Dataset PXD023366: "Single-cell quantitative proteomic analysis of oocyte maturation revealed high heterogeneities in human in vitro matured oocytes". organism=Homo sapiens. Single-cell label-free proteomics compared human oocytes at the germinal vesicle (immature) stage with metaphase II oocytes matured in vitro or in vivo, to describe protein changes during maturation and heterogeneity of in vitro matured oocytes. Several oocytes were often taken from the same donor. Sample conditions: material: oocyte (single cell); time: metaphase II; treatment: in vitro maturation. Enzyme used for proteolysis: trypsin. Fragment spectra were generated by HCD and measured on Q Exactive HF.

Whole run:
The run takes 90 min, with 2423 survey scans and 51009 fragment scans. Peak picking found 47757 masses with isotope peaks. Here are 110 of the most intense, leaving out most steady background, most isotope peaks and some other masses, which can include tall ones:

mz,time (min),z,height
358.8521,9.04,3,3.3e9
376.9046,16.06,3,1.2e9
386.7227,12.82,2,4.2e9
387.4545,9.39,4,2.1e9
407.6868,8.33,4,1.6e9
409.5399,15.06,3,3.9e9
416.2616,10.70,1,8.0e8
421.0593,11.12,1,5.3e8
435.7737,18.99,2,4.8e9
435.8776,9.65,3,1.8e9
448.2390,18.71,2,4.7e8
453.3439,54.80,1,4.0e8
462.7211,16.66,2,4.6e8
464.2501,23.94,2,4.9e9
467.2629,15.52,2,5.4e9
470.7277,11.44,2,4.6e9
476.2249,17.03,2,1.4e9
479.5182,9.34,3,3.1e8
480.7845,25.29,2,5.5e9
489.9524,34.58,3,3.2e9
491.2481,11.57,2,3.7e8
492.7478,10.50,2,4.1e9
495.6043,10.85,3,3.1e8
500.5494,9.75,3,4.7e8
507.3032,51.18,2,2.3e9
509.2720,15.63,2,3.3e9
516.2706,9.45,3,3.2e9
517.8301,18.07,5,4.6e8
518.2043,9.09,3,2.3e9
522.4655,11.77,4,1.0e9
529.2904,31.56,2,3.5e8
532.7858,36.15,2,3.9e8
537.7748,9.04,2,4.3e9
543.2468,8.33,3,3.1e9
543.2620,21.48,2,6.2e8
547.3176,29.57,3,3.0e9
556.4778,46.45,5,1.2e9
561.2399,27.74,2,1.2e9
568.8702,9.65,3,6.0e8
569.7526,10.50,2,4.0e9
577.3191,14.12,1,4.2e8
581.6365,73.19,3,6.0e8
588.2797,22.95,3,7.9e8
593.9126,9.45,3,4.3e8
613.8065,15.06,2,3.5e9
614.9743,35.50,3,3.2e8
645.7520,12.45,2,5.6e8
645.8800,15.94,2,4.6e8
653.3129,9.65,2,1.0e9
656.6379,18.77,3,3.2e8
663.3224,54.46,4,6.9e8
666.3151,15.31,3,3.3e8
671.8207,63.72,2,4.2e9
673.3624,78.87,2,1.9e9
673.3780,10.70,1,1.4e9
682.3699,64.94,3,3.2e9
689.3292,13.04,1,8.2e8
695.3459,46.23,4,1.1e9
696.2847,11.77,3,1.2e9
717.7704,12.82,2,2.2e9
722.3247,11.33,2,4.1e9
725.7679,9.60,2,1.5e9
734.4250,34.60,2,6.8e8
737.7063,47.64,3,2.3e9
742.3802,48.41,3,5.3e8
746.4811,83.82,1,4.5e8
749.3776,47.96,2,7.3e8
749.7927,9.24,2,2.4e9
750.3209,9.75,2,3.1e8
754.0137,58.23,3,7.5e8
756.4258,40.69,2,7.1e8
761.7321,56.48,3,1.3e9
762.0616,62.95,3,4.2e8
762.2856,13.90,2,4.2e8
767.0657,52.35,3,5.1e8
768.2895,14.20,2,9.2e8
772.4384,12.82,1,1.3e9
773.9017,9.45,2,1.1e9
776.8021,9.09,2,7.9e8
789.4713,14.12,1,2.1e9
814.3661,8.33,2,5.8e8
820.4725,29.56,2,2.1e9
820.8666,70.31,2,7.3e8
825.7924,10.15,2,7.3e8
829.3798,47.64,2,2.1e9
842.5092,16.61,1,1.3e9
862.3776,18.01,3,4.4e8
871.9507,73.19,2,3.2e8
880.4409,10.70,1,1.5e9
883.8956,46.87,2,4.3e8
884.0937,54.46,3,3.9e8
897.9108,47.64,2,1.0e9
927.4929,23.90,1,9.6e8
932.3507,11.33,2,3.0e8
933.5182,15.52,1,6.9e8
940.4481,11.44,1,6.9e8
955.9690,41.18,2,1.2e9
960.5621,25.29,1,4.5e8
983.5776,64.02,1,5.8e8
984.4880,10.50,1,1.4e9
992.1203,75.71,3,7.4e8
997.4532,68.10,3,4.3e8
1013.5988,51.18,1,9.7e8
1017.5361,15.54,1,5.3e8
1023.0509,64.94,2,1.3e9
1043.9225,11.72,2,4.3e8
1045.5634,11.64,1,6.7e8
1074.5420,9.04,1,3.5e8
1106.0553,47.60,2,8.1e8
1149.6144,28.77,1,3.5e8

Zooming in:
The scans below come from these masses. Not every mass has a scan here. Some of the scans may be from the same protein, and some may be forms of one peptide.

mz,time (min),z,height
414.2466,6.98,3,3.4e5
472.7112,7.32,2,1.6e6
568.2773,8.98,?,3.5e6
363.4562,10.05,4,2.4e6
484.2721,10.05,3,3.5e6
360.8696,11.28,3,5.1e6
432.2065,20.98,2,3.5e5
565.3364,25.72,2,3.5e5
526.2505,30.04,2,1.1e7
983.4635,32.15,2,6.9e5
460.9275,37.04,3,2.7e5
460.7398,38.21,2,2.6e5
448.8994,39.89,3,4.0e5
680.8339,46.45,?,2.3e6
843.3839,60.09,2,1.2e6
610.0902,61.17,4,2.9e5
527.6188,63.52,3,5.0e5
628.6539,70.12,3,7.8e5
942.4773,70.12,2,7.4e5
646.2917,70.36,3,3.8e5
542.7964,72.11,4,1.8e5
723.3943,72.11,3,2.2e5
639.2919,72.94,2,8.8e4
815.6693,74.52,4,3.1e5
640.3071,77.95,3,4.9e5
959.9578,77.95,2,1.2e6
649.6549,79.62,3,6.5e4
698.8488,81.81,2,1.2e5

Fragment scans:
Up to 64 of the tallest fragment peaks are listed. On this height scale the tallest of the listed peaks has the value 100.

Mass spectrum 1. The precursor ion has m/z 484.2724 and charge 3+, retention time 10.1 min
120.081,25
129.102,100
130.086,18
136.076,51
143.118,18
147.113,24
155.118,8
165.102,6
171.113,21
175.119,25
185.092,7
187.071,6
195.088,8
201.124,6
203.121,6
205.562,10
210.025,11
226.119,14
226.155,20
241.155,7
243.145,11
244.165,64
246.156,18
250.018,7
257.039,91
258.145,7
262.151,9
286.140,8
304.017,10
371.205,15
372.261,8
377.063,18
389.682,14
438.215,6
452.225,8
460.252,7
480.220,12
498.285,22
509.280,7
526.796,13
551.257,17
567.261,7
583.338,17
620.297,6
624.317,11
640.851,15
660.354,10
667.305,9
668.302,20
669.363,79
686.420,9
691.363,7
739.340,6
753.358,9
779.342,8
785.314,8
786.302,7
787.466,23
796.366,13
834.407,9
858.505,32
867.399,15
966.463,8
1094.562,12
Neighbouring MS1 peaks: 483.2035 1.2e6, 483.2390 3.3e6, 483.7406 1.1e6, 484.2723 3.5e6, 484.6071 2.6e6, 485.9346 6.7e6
Assignments: y1-H2O (129.102); y13²⁺ (669.363); y2 (244.165); y8 (858.505); y1 (147.113); y7 (787.466); y9²⁺ (498.285); b2 (171.113); y2-H2O (226.155); y1-NH3 (130.086); a2 (143.118); y11²⁺ (583.338); y12²⁺ (640.851); y10²⁺ (526.796); y13-H2O²⁺ (660.354); b9-H2O (834.407); y6 (686.420); b3 (286.140); y3 (372.261); a3 (258.145)
Proposed sequence: IGDLGHATSINKPK 0.99

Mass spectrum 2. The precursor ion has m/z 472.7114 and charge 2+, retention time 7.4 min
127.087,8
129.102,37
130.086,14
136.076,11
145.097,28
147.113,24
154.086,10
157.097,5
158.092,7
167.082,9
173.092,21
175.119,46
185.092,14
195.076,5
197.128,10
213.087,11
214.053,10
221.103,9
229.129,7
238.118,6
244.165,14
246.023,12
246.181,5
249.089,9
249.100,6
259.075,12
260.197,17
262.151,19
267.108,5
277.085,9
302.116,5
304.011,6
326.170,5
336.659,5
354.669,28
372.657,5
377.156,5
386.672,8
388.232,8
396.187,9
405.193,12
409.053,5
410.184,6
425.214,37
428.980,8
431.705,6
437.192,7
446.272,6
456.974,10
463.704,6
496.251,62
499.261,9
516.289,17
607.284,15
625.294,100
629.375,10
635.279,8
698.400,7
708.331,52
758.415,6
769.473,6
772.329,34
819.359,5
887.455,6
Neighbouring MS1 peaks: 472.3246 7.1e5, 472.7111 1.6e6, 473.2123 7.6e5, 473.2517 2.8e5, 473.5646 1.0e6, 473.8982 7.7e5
Assignments: y5 (625.294); y4 (496.251); y6-CH4SO (708.331); y1 (175.119); y3 (425.214); y6 (772.329); y6-CH4SO²⁺ (354.669); a2 (145.097); b2 (173.092); y2 (262.151); y5-H2O (607.284); internal-M(ox)E-H2O (259.075); y7-CH4SO²⁺ (405.193); immonium Y (136.076); internal-M(ox)E (277.085); internal-TM(ox) (249.089); y6²⁺ (386.672); y7²⁺ (437.192); y1-NH3 (158.092); p-H2O²⁺ (463.704); b3-H2O (302.116)
Proposed sequence: ATM(ox)EAYSR 0.99
Looks chimeric with: EHQHEEIQNVR, charge 3, m/z 473.56; its peaks: b2 (267.108); y3 (388.232); y4 (516.289); y5 (629.375); y6 (758.415); y7 (887.455)

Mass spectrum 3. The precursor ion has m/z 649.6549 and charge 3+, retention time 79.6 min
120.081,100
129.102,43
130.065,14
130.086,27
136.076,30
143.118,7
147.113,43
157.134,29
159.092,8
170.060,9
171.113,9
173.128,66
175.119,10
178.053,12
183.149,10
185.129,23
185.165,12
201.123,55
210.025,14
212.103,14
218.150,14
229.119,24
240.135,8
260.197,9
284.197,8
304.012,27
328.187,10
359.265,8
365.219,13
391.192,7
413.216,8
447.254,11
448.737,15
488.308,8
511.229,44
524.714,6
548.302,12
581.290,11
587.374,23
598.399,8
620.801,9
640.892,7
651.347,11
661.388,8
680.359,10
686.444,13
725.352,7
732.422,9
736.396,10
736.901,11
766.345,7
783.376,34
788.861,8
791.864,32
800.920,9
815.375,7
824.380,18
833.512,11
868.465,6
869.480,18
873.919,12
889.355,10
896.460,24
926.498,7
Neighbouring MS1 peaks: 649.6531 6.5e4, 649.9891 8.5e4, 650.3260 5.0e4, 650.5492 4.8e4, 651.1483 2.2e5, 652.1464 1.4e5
Assignments: immonium F (120.081); a2 (173.128); b2 (201.123); y1-H2O (129.102); y1 (147.113); y1-NH3 (130.086); y15²⁺ (824.380); y2 (218.150); y3 (365.219); y16²⁺ (873.919); y5 (581.290); y6 (680.359); y14²⁺ (788.861); internal-LVA (284.197); y15-H2O²⁺ (815.375); y8 (926.498); b9 (868.465)
Proposed sequence: SLVASLAEPDFVVTDFAK and a calcium ion in place of two protons (+37.947 Da), position not fixed by the fragments 0.90

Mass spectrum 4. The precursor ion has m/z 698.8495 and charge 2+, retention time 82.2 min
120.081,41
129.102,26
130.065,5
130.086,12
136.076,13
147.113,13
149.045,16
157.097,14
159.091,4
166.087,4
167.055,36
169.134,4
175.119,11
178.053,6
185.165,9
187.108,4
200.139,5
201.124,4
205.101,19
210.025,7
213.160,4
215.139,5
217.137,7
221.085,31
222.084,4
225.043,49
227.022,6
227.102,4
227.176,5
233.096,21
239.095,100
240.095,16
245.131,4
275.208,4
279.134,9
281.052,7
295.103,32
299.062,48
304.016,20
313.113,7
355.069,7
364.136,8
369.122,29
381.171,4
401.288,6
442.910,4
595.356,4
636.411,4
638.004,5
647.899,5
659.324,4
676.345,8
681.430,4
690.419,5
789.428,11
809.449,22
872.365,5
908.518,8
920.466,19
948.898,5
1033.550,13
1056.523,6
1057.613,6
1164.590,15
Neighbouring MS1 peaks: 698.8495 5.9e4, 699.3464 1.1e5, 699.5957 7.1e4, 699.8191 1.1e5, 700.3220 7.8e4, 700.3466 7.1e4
Assignments: b2 (233.096); y7 (920.466); a2 (205.101); y9 (1164.590); y8 (1033.550); y6 (789.428); y1 (175.119); y5 (676.345); b3 (364.136); y3 (401.288); y5-NH3 (659.324)
Proposed sequence: TMMLMLC(cam)DLLR 0.99

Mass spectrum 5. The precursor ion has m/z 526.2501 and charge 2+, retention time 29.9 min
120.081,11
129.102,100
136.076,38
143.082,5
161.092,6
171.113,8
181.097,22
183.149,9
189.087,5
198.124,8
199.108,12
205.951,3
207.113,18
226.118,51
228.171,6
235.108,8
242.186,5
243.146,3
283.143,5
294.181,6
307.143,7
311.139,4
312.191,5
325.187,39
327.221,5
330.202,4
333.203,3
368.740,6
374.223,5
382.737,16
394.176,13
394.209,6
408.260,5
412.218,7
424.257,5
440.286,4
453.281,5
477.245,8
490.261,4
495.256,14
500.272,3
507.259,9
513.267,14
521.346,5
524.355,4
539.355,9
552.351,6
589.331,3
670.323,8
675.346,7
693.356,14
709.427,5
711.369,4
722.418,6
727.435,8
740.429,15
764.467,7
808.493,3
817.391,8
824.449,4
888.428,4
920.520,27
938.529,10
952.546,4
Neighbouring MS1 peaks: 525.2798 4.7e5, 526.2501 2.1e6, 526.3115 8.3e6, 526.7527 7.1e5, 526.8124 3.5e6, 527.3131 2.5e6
Assignments: y1-H2O (129.102); immonium Y (136.076); a2 (207.113); y3 (394.176); immonium F (120.081); y4 (507.259); b2 (235.108); y6 (817.391); y5 (670.323); y2 (307.143); y7 (888.428)
Proposed sequence: YAFYLSC(cam)K 0.99

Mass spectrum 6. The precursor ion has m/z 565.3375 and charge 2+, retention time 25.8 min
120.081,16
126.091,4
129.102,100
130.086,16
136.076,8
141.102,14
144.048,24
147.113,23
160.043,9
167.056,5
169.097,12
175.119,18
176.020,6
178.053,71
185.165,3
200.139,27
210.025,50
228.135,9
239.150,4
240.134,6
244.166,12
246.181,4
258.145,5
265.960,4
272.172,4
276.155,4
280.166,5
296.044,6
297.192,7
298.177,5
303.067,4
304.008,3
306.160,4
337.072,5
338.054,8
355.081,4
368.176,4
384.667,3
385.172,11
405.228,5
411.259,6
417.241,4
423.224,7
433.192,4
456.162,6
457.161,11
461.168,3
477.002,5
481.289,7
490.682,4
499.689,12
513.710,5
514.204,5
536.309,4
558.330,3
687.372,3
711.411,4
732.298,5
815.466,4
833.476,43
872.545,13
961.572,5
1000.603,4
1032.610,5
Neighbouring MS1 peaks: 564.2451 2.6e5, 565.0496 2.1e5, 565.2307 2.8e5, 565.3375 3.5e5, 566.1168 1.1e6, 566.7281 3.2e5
Assignments: y1-H2O (129.102); y7 (833.476); y1 (147.113); immonium F (120.081); y1-NH3 (130.086); a2 (141.102); b2 (169.097); y3 (423.224); b3 (297.192); y8²⁺ (481.289); internal-PTVL (411.259); internal-PTV (298.177); y2-H2O (258.145); y8 (961.572); y9 (1032.610); b3-NH3 (280.166); y4 (536.309); y2 (276.155); y7-H2O (815.466); y7²⁺ (417.241); internal-PTVLFE (687.372); internal-PTVLF (558.330)
Proposed sequence: PAKPTVLFEK 0.99

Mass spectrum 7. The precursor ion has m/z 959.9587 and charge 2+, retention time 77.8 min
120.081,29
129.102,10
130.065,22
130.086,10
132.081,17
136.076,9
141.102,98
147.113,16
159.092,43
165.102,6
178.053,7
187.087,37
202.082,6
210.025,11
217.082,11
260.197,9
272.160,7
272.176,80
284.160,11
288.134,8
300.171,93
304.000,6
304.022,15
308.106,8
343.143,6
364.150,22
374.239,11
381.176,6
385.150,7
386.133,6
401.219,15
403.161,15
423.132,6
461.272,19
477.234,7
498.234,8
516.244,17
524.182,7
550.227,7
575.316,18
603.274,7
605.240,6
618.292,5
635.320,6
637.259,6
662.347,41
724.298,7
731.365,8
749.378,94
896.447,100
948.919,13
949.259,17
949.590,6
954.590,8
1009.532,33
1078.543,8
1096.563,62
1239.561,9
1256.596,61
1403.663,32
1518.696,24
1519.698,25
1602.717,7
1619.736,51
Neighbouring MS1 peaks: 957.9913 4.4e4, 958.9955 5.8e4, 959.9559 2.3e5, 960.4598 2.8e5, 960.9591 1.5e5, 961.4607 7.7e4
Assignments: y8 (896.447); y7 (749.378); b2 (300.171); a2 (272.176); y10 (1096.563); y11 (1256.596); y14 (1619.736); immonium W (159.092); y6 (662.347); y9 (1009.532); y12 (1403.663); immonium F (120.081); y13 iso1 (1519.698); y13 (1518.696); internal-TDF (364.150); y4 (461.272); y5 (575.316); b4 (516.244); y1 (147.113); b3 (401.219); internal-WTD (403.161); internal-TD (217.082); y3 (374.239); y1-NH3 (130.086); y1-H2O (129.102); b10-H2O (1239.561); y2 (260.197); b4-H2O (498.234); y7-H2O (731.365); internal-FC(cam) (308.106); internal-WT (288.134); y10-H2O (1078.543); internal-WTD-H2O (385.150); internal-WTDF (550.227); y14-NH3 (1602.717); internal-TDFC(cam) (524.182); internal-DFC(cam) (423.132); internal-SN (202.082)
Proposed sequence: LWTDFC(cam)SLFSSNSNLK 0.99

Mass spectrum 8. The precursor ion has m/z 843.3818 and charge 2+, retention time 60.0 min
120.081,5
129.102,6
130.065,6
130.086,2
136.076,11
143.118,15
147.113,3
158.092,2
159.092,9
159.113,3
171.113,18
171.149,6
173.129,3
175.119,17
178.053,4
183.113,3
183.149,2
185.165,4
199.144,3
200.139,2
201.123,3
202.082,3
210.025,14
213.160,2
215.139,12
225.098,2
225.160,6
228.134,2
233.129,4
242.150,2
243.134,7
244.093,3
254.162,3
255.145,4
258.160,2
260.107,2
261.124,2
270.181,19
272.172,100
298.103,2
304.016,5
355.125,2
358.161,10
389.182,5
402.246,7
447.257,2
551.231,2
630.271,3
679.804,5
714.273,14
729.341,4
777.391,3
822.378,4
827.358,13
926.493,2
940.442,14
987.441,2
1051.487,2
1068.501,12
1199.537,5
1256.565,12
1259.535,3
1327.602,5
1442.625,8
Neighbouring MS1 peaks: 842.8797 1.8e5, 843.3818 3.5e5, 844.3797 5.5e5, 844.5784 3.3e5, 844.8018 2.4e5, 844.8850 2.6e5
Assignments: a2 (215.139); b3 (358.161); y12 (1442.625); b2 (243.134); y1-H2O (129.102); y11 (1327.602); y1 (147.113); b11-CH4SO (1259.535); y1-NH3 (130.086)
Proposed sequence: LEDLDTC(cam)MM(ox)TPKSK as its M+1 isotope 0.15; else LEDLDTC(cam)M(ox)MTPKSK as its M+1 isotope 0.10; else other 0.75
Positional isomers that this scan does not fully resolve.

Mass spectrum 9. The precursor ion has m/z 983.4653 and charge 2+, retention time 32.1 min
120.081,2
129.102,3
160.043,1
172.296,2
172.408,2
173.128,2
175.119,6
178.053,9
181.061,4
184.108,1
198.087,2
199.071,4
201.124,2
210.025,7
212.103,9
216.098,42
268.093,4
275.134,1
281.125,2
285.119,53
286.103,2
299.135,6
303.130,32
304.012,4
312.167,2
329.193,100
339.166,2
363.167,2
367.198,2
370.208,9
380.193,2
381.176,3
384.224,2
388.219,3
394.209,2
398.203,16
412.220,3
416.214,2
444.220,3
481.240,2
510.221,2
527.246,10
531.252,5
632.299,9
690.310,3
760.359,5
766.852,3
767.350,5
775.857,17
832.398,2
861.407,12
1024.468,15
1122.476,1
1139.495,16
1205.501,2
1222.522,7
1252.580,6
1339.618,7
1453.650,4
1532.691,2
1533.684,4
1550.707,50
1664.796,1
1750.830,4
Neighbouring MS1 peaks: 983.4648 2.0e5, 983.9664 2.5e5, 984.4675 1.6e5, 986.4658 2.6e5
Assignments: y3 (329.193); b3-H2O (285.119); y14 (1550.707); b2 (216.098); b3 (303.130); y14²⁺ (775.857); b4-H2O (398.203); y10 (1139.495); y9 (1024.468); y8 (861.407); internal-PNSLD (527.246); internal-PN (212.103); y6 (632.299); y12 (1339.618); y1 (175.119); internal-PNS (299.135); y11 (1252.580); y5 (531.252); y7 (760.359); y14-NH3²⁺ (767.350); y14-NH3 (1533.684); b2-NH3 (199.071); y13 (1453.650); y16 (1750.830); a4 (388.219); y4 (444.220); y14-H2O²⁺ (766.852); internal-SLPN (412.220); internal-PNSLDY (690.310); internal-PNS-H2O (281.125); b3-NH3 (286.103); b4 (416.214); internal-SL-CO (173.128); y3-NH3 (312.167); b2-H2O (198.087); internal-SL (201.124); y15²⁺ (832.398); y14-H2O (1532.691); internal-PN-CO (184.108); a3 (275.134); y10-NH3 (1122.476)
Proposed sequence: SQSLPNSLDYTQTSDPGR 0.99

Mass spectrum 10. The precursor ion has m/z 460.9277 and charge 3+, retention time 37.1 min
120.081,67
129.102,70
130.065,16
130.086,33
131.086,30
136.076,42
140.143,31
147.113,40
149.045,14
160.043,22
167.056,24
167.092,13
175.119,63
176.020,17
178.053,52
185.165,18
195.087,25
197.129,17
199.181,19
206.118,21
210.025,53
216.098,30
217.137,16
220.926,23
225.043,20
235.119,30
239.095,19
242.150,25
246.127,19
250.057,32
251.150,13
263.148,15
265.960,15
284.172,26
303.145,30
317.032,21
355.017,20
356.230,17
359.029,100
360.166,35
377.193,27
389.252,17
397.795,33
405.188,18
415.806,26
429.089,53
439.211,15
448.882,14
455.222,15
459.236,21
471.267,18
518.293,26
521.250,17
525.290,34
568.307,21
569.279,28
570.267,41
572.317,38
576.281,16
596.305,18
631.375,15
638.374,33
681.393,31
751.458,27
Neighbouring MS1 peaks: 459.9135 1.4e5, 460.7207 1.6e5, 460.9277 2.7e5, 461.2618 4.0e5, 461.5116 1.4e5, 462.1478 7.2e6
Assignments: immonium F (120.081); y5-NH3 (570.267); y3 (360.166); b6 (681.393); y2 (303.145); b5 (568.307); y4 (459.236); b3 (356.230)
Proposed sequence: LKNPDLIQVGHF 0.90

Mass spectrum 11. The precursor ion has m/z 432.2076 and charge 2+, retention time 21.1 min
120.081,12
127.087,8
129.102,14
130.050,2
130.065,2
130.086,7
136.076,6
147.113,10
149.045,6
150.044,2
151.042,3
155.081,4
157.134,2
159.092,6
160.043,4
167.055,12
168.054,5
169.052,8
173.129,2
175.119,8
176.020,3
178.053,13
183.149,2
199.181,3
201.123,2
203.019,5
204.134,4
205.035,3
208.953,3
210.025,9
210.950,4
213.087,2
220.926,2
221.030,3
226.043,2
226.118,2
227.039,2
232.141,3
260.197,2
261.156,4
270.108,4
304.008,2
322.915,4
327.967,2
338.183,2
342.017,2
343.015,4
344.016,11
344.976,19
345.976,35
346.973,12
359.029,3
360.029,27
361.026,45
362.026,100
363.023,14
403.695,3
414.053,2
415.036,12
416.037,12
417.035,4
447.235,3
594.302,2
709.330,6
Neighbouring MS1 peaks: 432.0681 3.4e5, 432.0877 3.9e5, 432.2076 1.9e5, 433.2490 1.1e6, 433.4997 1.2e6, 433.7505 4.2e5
Assignments: y1-H2O (129.102); immonium F (120.081); y1 (147.113); a2 (127.087); y1-NH3 (130.086); y5 (709.330); immonium W (159.092); y2 (261.156); b2 (155.081); b3 (270.108); y6²⁺ (403.695); y3 (447.235); y4 (594.302)
Proposed sequence: GPDFWNK 0.90

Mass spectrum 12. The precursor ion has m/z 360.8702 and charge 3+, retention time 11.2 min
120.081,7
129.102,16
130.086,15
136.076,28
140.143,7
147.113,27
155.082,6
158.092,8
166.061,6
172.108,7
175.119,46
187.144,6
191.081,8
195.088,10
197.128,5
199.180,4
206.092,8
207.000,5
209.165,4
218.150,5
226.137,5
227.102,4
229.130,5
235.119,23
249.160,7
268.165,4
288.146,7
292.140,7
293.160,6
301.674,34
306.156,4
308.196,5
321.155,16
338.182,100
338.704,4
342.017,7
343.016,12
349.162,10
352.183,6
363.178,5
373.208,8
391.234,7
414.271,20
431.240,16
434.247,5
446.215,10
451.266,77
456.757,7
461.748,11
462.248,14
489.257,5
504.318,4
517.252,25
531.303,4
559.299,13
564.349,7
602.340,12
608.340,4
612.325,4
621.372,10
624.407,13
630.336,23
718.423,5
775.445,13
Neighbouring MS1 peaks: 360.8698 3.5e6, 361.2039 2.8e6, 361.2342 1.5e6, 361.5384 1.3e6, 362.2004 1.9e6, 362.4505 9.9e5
Assignments: y2 (338.182); y3 (451.266); y1 (175.119); immonium Y (136.076); b6 (517.252); internal-PH (235.119); b7 (630.336); y2-NH3 (321.155); y7 (775.445); internal-PHGPGL (559.299); a7 (602.340); y5 (621.372); internal-HGPG (349.162); internal-PHGPG (446.215); internal-HG (195.088); y1-NH3 (158.092); y4 (564.349); y8²⁺ (456.757); internal-PHG (292.140); b3-H2O (288.146); internal-GP (155.082); b4 (363.178); a6 (489.257); y3²⁺ (226.137); y6 (718.423); internal-PGL (268.165); b7-H2O (612.325); b3 (306.156)
Proposed sequence: APHGPGLIYR 0.99

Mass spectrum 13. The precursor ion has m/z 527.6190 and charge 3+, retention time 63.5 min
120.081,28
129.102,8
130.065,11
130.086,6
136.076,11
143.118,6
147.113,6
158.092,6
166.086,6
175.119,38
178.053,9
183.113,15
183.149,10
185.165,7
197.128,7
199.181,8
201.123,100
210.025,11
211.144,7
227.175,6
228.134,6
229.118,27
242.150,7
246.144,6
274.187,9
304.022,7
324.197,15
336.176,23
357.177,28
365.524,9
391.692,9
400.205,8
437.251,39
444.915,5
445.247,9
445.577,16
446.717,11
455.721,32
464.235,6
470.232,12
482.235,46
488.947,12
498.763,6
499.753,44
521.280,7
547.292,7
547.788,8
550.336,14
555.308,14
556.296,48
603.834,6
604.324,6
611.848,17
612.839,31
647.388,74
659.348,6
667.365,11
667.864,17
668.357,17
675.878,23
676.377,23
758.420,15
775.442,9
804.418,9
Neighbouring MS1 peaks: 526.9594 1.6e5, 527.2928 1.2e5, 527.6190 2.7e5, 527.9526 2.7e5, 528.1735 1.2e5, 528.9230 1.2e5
Assignments: nothing assigned
Proposed sequence: unidentified

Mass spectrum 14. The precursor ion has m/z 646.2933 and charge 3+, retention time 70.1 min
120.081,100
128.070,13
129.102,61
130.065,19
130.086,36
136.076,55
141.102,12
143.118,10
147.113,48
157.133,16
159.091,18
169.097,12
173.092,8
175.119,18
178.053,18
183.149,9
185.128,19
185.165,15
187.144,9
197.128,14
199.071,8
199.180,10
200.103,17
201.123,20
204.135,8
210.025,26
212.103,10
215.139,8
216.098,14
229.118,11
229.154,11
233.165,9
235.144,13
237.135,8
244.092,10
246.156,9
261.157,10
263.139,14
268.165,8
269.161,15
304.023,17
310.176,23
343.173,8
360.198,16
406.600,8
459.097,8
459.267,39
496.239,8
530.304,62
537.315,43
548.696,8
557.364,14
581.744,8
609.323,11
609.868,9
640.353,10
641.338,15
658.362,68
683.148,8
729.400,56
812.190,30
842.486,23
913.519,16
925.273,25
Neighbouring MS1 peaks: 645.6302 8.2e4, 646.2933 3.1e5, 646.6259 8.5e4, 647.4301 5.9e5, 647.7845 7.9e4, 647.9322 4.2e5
Assignments: y6 (658.362); y5 (530.304); y7 (729.400); y4 (459.267); b7 (812.190); b8 (925.273); y8 (842.486); y1 (175.119); y9 (913.519); y3 (360.198); y6-NH3 (641.338); a2 (216.098); b2 (244.092); y2 (246.156); b6 (683.148); y3-NH3 (343.173)
Proposed sequence: NEEDAAELVALAQAVNAR plus an iron(III) ion in place of three protons (+52.911 Da), site not determined 0.90

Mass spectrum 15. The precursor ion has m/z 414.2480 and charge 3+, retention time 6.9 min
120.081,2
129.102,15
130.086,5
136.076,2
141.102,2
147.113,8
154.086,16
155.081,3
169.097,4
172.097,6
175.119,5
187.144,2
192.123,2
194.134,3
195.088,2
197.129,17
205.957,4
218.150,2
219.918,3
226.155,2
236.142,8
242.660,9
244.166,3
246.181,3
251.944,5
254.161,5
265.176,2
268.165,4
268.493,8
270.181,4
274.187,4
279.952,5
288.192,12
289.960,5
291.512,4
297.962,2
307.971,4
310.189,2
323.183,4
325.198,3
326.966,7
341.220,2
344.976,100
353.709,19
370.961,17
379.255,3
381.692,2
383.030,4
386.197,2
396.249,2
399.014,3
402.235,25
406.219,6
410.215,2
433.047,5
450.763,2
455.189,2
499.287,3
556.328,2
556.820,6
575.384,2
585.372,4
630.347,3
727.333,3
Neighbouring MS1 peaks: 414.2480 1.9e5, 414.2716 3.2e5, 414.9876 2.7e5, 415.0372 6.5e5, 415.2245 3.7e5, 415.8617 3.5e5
Assignments: b7²⁺ (402.235); b6²⁺ (353.709); y1-H2O (129.102); y1 (147.113); b2 (254.161); y1-NH3 (130.086); y5²⁺ (268.165); b3 (325.198); y2 (244.166); b9²⁺ (499.287); y3 (341.220); y2-H2O (226.155); b8²⁺ (450.763)
Proposed sequence: RPAPQRPPPPK 0.99

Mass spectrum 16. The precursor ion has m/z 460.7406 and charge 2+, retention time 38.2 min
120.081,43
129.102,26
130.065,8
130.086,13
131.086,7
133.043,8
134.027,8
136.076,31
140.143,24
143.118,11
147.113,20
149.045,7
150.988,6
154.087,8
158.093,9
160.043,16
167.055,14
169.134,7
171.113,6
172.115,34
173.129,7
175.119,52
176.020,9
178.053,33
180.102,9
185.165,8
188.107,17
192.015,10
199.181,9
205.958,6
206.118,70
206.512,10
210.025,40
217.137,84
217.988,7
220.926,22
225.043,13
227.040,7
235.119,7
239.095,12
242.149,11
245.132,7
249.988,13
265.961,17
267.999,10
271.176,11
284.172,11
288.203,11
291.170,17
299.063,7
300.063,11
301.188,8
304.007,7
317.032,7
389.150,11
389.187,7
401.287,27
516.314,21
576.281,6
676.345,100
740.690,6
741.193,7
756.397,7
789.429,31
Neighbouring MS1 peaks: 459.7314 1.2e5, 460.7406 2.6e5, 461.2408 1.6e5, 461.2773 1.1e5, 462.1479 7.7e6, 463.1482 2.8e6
Compared with scan 4, this peptide measures about 476.22 Da lighter. Recurring here: scan 4's y1, y3, y5 and y6.
Assignments: y5 (676.345); a2 (217.137); y1 (175.119); y6 (789.429); y3 (401.287); y4 (516.314); y2 (288.203); internal-LC(cam)D (389.150); y2-NH3 (271.176); y1-NH3 (158.093); immonium C(cam) (133.043); b2 (245.132)
Proposed sequence: MLC(cam)DLLR 0.99

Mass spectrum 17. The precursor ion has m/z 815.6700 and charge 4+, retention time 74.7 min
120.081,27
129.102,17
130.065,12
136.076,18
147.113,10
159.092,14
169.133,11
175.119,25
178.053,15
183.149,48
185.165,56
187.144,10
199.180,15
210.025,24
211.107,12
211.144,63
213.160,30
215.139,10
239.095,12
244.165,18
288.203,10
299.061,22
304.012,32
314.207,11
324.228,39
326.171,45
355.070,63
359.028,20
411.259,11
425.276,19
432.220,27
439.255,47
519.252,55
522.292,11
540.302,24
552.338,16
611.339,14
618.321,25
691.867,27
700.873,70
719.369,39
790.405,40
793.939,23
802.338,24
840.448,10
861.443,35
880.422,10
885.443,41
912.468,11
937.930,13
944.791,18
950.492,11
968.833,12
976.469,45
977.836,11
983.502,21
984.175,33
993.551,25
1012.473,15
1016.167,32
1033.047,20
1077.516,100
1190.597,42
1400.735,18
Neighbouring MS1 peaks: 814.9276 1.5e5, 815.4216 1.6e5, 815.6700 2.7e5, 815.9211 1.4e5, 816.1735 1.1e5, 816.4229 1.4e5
Assignments: b22³⁺ (861.443); b18²⁺ (1033.047); y1-H2O (129.102); a2 (187.144); y1 (147.113); b2 (215.139)
Proposed sequence: LTDKPPLLIQDEDSTRIERVM(ox)DN(deam)NTTVK as its M+1 isotope 0.25; else LTDKPPLLIQDEDSTRIERVM(ox)DNN(deam)TTVK as its M+1 isotope 0.20; else LTDKPPLLIQDEDSTRIERVM(ox)DNNTTVK as its M+2 isotope 0.05; else other 0.50
The extra dalton could be deamidation or an isotope peak.

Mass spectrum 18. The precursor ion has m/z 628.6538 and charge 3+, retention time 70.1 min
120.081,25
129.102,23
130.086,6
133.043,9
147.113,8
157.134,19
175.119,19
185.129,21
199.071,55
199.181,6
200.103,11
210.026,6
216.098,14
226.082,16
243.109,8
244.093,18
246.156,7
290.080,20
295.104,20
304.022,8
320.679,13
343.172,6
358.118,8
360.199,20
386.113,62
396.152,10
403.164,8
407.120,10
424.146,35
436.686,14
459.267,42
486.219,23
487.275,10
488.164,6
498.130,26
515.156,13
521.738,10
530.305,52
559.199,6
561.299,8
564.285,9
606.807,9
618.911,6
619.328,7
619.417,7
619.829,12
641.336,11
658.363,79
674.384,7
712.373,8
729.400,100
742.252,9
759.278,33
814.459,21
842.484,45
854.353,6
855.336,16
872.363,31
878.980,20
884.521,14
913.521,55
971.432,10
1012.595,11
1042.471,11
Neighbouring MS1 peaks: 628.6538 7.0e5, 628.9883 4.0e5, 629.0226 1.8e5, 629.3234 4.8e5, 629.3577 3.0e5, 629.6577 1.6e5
Against scan 14, this peptide measures about 52.92 Da lighter. Recurring here: scan 14's y2, y3, y4, y5, y6, y7, y8 and y9. Shifted by that mass: scan 14's b7 to 759.278, b8 to 872.363.
Assignments: y7 (729.400); y6 (658.363); y9 (913.521); y5 (530.305); y8 (842.484); y4 (459.267); b7 (759.278); b8 (872.363); internal-AL (185.129); y3 (360.199); y1 (175.119); internal-AL-CO (157.134); b2 (244.093); b2-H2O (226.082); b8-NH3 (855.336); a2 (216.098); y10 (1012.595); y6-NH3 (641.336); internal-AQ (200.103); b10 (1042.471); b9 (971.432); b7-NH3 (742.252); y7-NH3 (712.373); y2 (246.156); y3-NH3 (343.172); b5 (559.199); b4 (488.164); b8-H2O (854.353)
Proposed sequence: NEEDAAELVALAQAVNAR 0.99

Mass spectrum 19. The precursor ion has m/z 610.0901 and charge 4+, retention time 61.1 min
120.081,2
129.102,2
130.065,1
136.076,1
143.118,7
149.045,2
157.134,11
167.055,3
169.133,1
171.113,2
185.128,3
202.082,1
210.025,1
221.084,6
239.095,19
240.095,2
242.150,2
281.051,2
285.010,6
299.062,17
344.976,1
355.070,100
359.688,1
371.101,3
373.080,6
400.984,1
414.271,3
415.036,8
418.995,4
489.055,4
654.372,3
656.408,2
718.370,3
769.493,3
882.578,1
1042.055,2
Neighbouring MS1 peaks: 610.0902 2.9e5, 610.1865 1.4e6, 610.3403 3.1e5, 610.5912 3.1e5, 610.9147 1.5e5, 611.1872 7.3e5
Assignments: nothing assigned
Proposed sequence: not identified

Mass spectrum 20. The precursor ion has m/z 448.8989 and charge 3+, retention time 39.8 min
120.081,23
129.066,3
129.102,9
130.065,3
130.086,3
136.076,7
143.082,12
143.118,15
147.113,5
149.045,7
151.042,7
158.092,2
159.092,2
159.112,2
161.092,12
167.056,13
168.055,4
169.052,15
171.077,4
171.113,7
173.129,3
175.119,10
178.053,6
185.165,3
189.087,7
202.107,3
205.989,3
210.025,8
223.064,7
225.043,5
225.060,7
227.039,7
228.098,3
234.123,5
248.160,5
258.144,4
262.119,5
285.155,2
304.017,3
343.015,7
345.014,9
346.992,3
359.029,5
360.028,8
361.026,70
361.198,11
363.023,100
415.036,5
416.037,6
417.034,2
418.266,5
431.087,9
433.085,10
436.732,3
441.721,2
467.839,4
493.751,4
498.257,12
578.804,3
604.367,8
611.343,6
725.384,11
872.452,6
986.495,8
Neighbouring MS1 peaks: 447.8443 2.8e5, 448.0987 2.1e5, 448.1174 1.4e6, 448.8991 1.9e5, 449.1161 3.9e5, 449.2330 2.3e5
Assignments: immonium F (120.081); y3 (498.257); a2 (161.092); y5 (725.384); y2 (361.198); y1 (175.119); y7 (986.495); b2 (189.087); y6 (872.452); y4 (611.343); b2-H2O (171.077); y7²⁺ (493.751); b3-H2O (228.098); y6²⁺ (436.732); y9²⁺ (578.804); internal-GLN (285.155); y1-NH3 (158.092); immonium W (159.092)
Proposed sequence: STGLNFNLHWR 0.99

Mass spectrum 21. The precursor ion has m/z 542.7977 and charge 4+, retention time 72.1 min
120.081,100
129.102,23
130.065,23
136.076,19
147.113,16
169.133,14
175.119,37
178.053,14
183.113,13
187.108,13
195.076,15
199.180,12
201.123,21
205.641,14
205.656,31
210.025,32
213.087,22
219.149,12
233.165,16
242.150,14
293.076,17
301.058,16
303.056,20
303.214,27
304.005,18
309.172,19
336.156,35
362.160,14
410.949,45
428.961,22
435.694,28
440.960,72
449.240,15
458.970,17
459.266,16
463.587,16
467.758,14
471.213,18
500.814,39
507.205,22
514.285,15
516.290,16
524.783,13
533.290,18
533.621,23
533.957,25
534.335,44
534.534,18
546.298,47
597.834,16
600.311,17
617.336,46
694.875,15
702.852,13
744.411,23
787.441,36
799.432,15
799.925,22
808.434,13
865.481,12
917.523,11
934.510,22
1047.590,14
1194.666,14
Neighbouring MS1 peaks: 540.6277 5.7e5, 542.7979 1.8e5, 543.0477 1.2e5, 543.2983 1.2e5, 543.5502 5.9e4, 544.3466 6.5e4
Assignments: immonium F (120.081); y4 (546.298); y5 (617.336); y1 (175.119); y7 (787.441); y2 (303.214); y13²⁺ (744.411); y8 (934.510); y14-NH3²⁺ (799.925); y5²⁺ (309.172); y5-NH3 (600.311); y10²⁺ (597.834); y12³⁺ (463.587); b2-NH3 (195.076); y18⁴⁺ (514.285); y14-H2O²⁺ (799.432); y12²⁺ (694.875); y10 (1194.666); y8²⁺ (467.758); y9 (1047.590); internal-GLA (242.150); y14²⁺ (808.434)
Proposed sequence: NPDLIQVGHFLFGLANEKR 0.99

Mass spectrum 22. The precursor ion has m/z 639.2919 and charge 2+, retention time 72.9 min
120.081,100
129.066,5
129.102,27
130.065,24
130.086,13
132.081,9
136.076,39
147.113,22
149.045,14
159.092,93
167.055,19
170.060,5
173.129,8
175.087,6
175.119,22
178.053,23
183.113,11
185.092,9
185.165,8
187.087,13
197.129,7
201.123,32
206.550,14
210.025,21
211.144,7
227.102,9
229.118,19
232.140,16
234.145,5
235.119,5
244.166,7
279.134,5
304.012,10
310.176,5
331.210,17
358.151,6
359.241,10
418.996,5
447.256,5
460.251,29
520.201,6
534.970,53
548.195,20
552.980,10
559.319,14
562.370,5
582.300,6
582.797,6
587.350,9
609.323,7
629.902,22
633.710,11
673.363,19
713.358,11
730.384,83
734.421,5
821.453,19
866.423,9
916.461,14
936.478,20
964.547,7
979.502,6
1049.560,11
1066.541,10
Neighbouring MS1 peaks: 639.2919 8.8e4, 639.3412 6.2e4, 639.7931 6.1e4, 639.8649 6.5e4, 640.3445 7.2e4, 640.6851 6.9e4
Assignments: immonium F (120.081); immonium W (159.092); y7 (730.384); internal-VE-CO (201.123); y4 (460.251); y1 (175.119); b4 (548.195); y6 (673.363); internal-VE (229.118); y3 (331.210); y2 (232.140); y8 (916.461); y5 (559.319); y7-NH3 (713.358); internal-WGN (358.151); a4 (520.201)
Proposed sequence: C(pyrocam)AFWGNVEVGR 0.70; else other 0.30

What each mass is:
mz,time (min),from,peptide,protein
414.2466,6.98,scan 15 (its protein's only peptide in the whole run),RPAPQRPPPPK,SHROOM2 (rests on one peptide)
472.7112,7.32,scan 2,ATM(ox)EAYSR,ANXA7
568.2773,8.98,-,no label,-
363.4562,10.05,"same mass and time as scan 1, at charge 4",IGDLGHATSINKPK,WEE2
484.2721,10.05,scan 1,IGDLGHATSINKPK,WEE2
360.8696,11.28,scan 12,APHGPGLIYR,AHSG
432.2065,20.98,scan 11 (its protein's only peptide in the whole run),GPDFWNK,UFSP2 (rests on one peptide)
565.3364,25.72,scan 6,PAKPTVLFEK,MAP1S
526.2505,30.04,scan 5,YAFYLSC(cam)K,NLRP7
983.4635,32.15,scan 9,SQSLPNSLDYTQTSDPGR,RMDN3
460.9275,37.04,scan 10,LKNPDLIQVGHF,NLRP7
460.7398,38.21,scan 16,MLC(cam)DLLR,NLRP7
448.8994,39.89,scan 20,STGLNFNLHWR,HPF1
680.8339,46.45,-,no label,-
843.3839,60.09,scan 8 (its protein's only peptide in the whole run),LEDLDTC(cam)MM(ox)TPKSK as its M+1 isotope (only a guess),"CARMIL1, if the peptide is right (rests on one peptide)"
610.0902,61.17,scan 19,no label,-
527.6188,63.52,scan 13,no label,-
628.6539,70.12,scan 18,NEEDAAELVALAQAVNAR,UBA1
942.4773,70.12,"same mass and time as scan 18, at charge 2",NEEDAAELVALAQAVNAR,UBA1
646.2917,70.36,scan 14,"NEEDAAELVALAQAVNAR, carrying an iron(III) ion in place of three protons (+52.911 Da) at an undetermined site",UBA1
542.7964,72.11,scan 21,NPDLIQVGHFLFGLANEKR,NLRP7
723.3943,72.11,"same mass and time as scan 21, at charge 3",NPDLIQVGHFLFGLANEKR,NLRP7
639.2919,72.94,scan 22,C(pyrocam)AFWGNVEVGR (uncertain),"FDXR, if the peptide is right"
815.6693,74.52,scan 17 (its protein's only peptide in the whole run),LTDKPPLLIQDEDSTRIERVM(ox)DN(deam)NTTVK as its M+1 isotope (only a guess),"SHROOM2, if the peptide is right (rests on one peptide)"
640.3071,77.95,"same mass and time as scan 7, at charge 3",LWTDFC(cam)SLFSSNSNLK,NLRP7
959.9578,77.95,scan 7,LWTDFC(cam)SLFSSNSNLK,NLRP7
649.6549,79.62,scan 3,"SLVASLAEPDFVVTDFAK and a calcium ion in place of two protons (+37.947 Da), position not fixed by the fragments",UBA1
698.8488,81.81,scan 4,TMMLMLC(cam)DLLR,NLRP7

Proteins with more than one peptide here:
- Scans 3, 14 and 18: 2 peptides of Ubiquitin-like modifier-activating enzyme 1 (UBA1, P22314). These scans cover residues 305-322 and 351-368 of its 1058 residues.
- Scans 4, 5, 7, 10, 16 and 21: 6 peptides of NACHT, LRR and PYD domains-containing protein 7 (NLRP7, Q8WX94). These scans cover residues 206-213, 510-530, 663-678 and 747-757 of its 980 residues.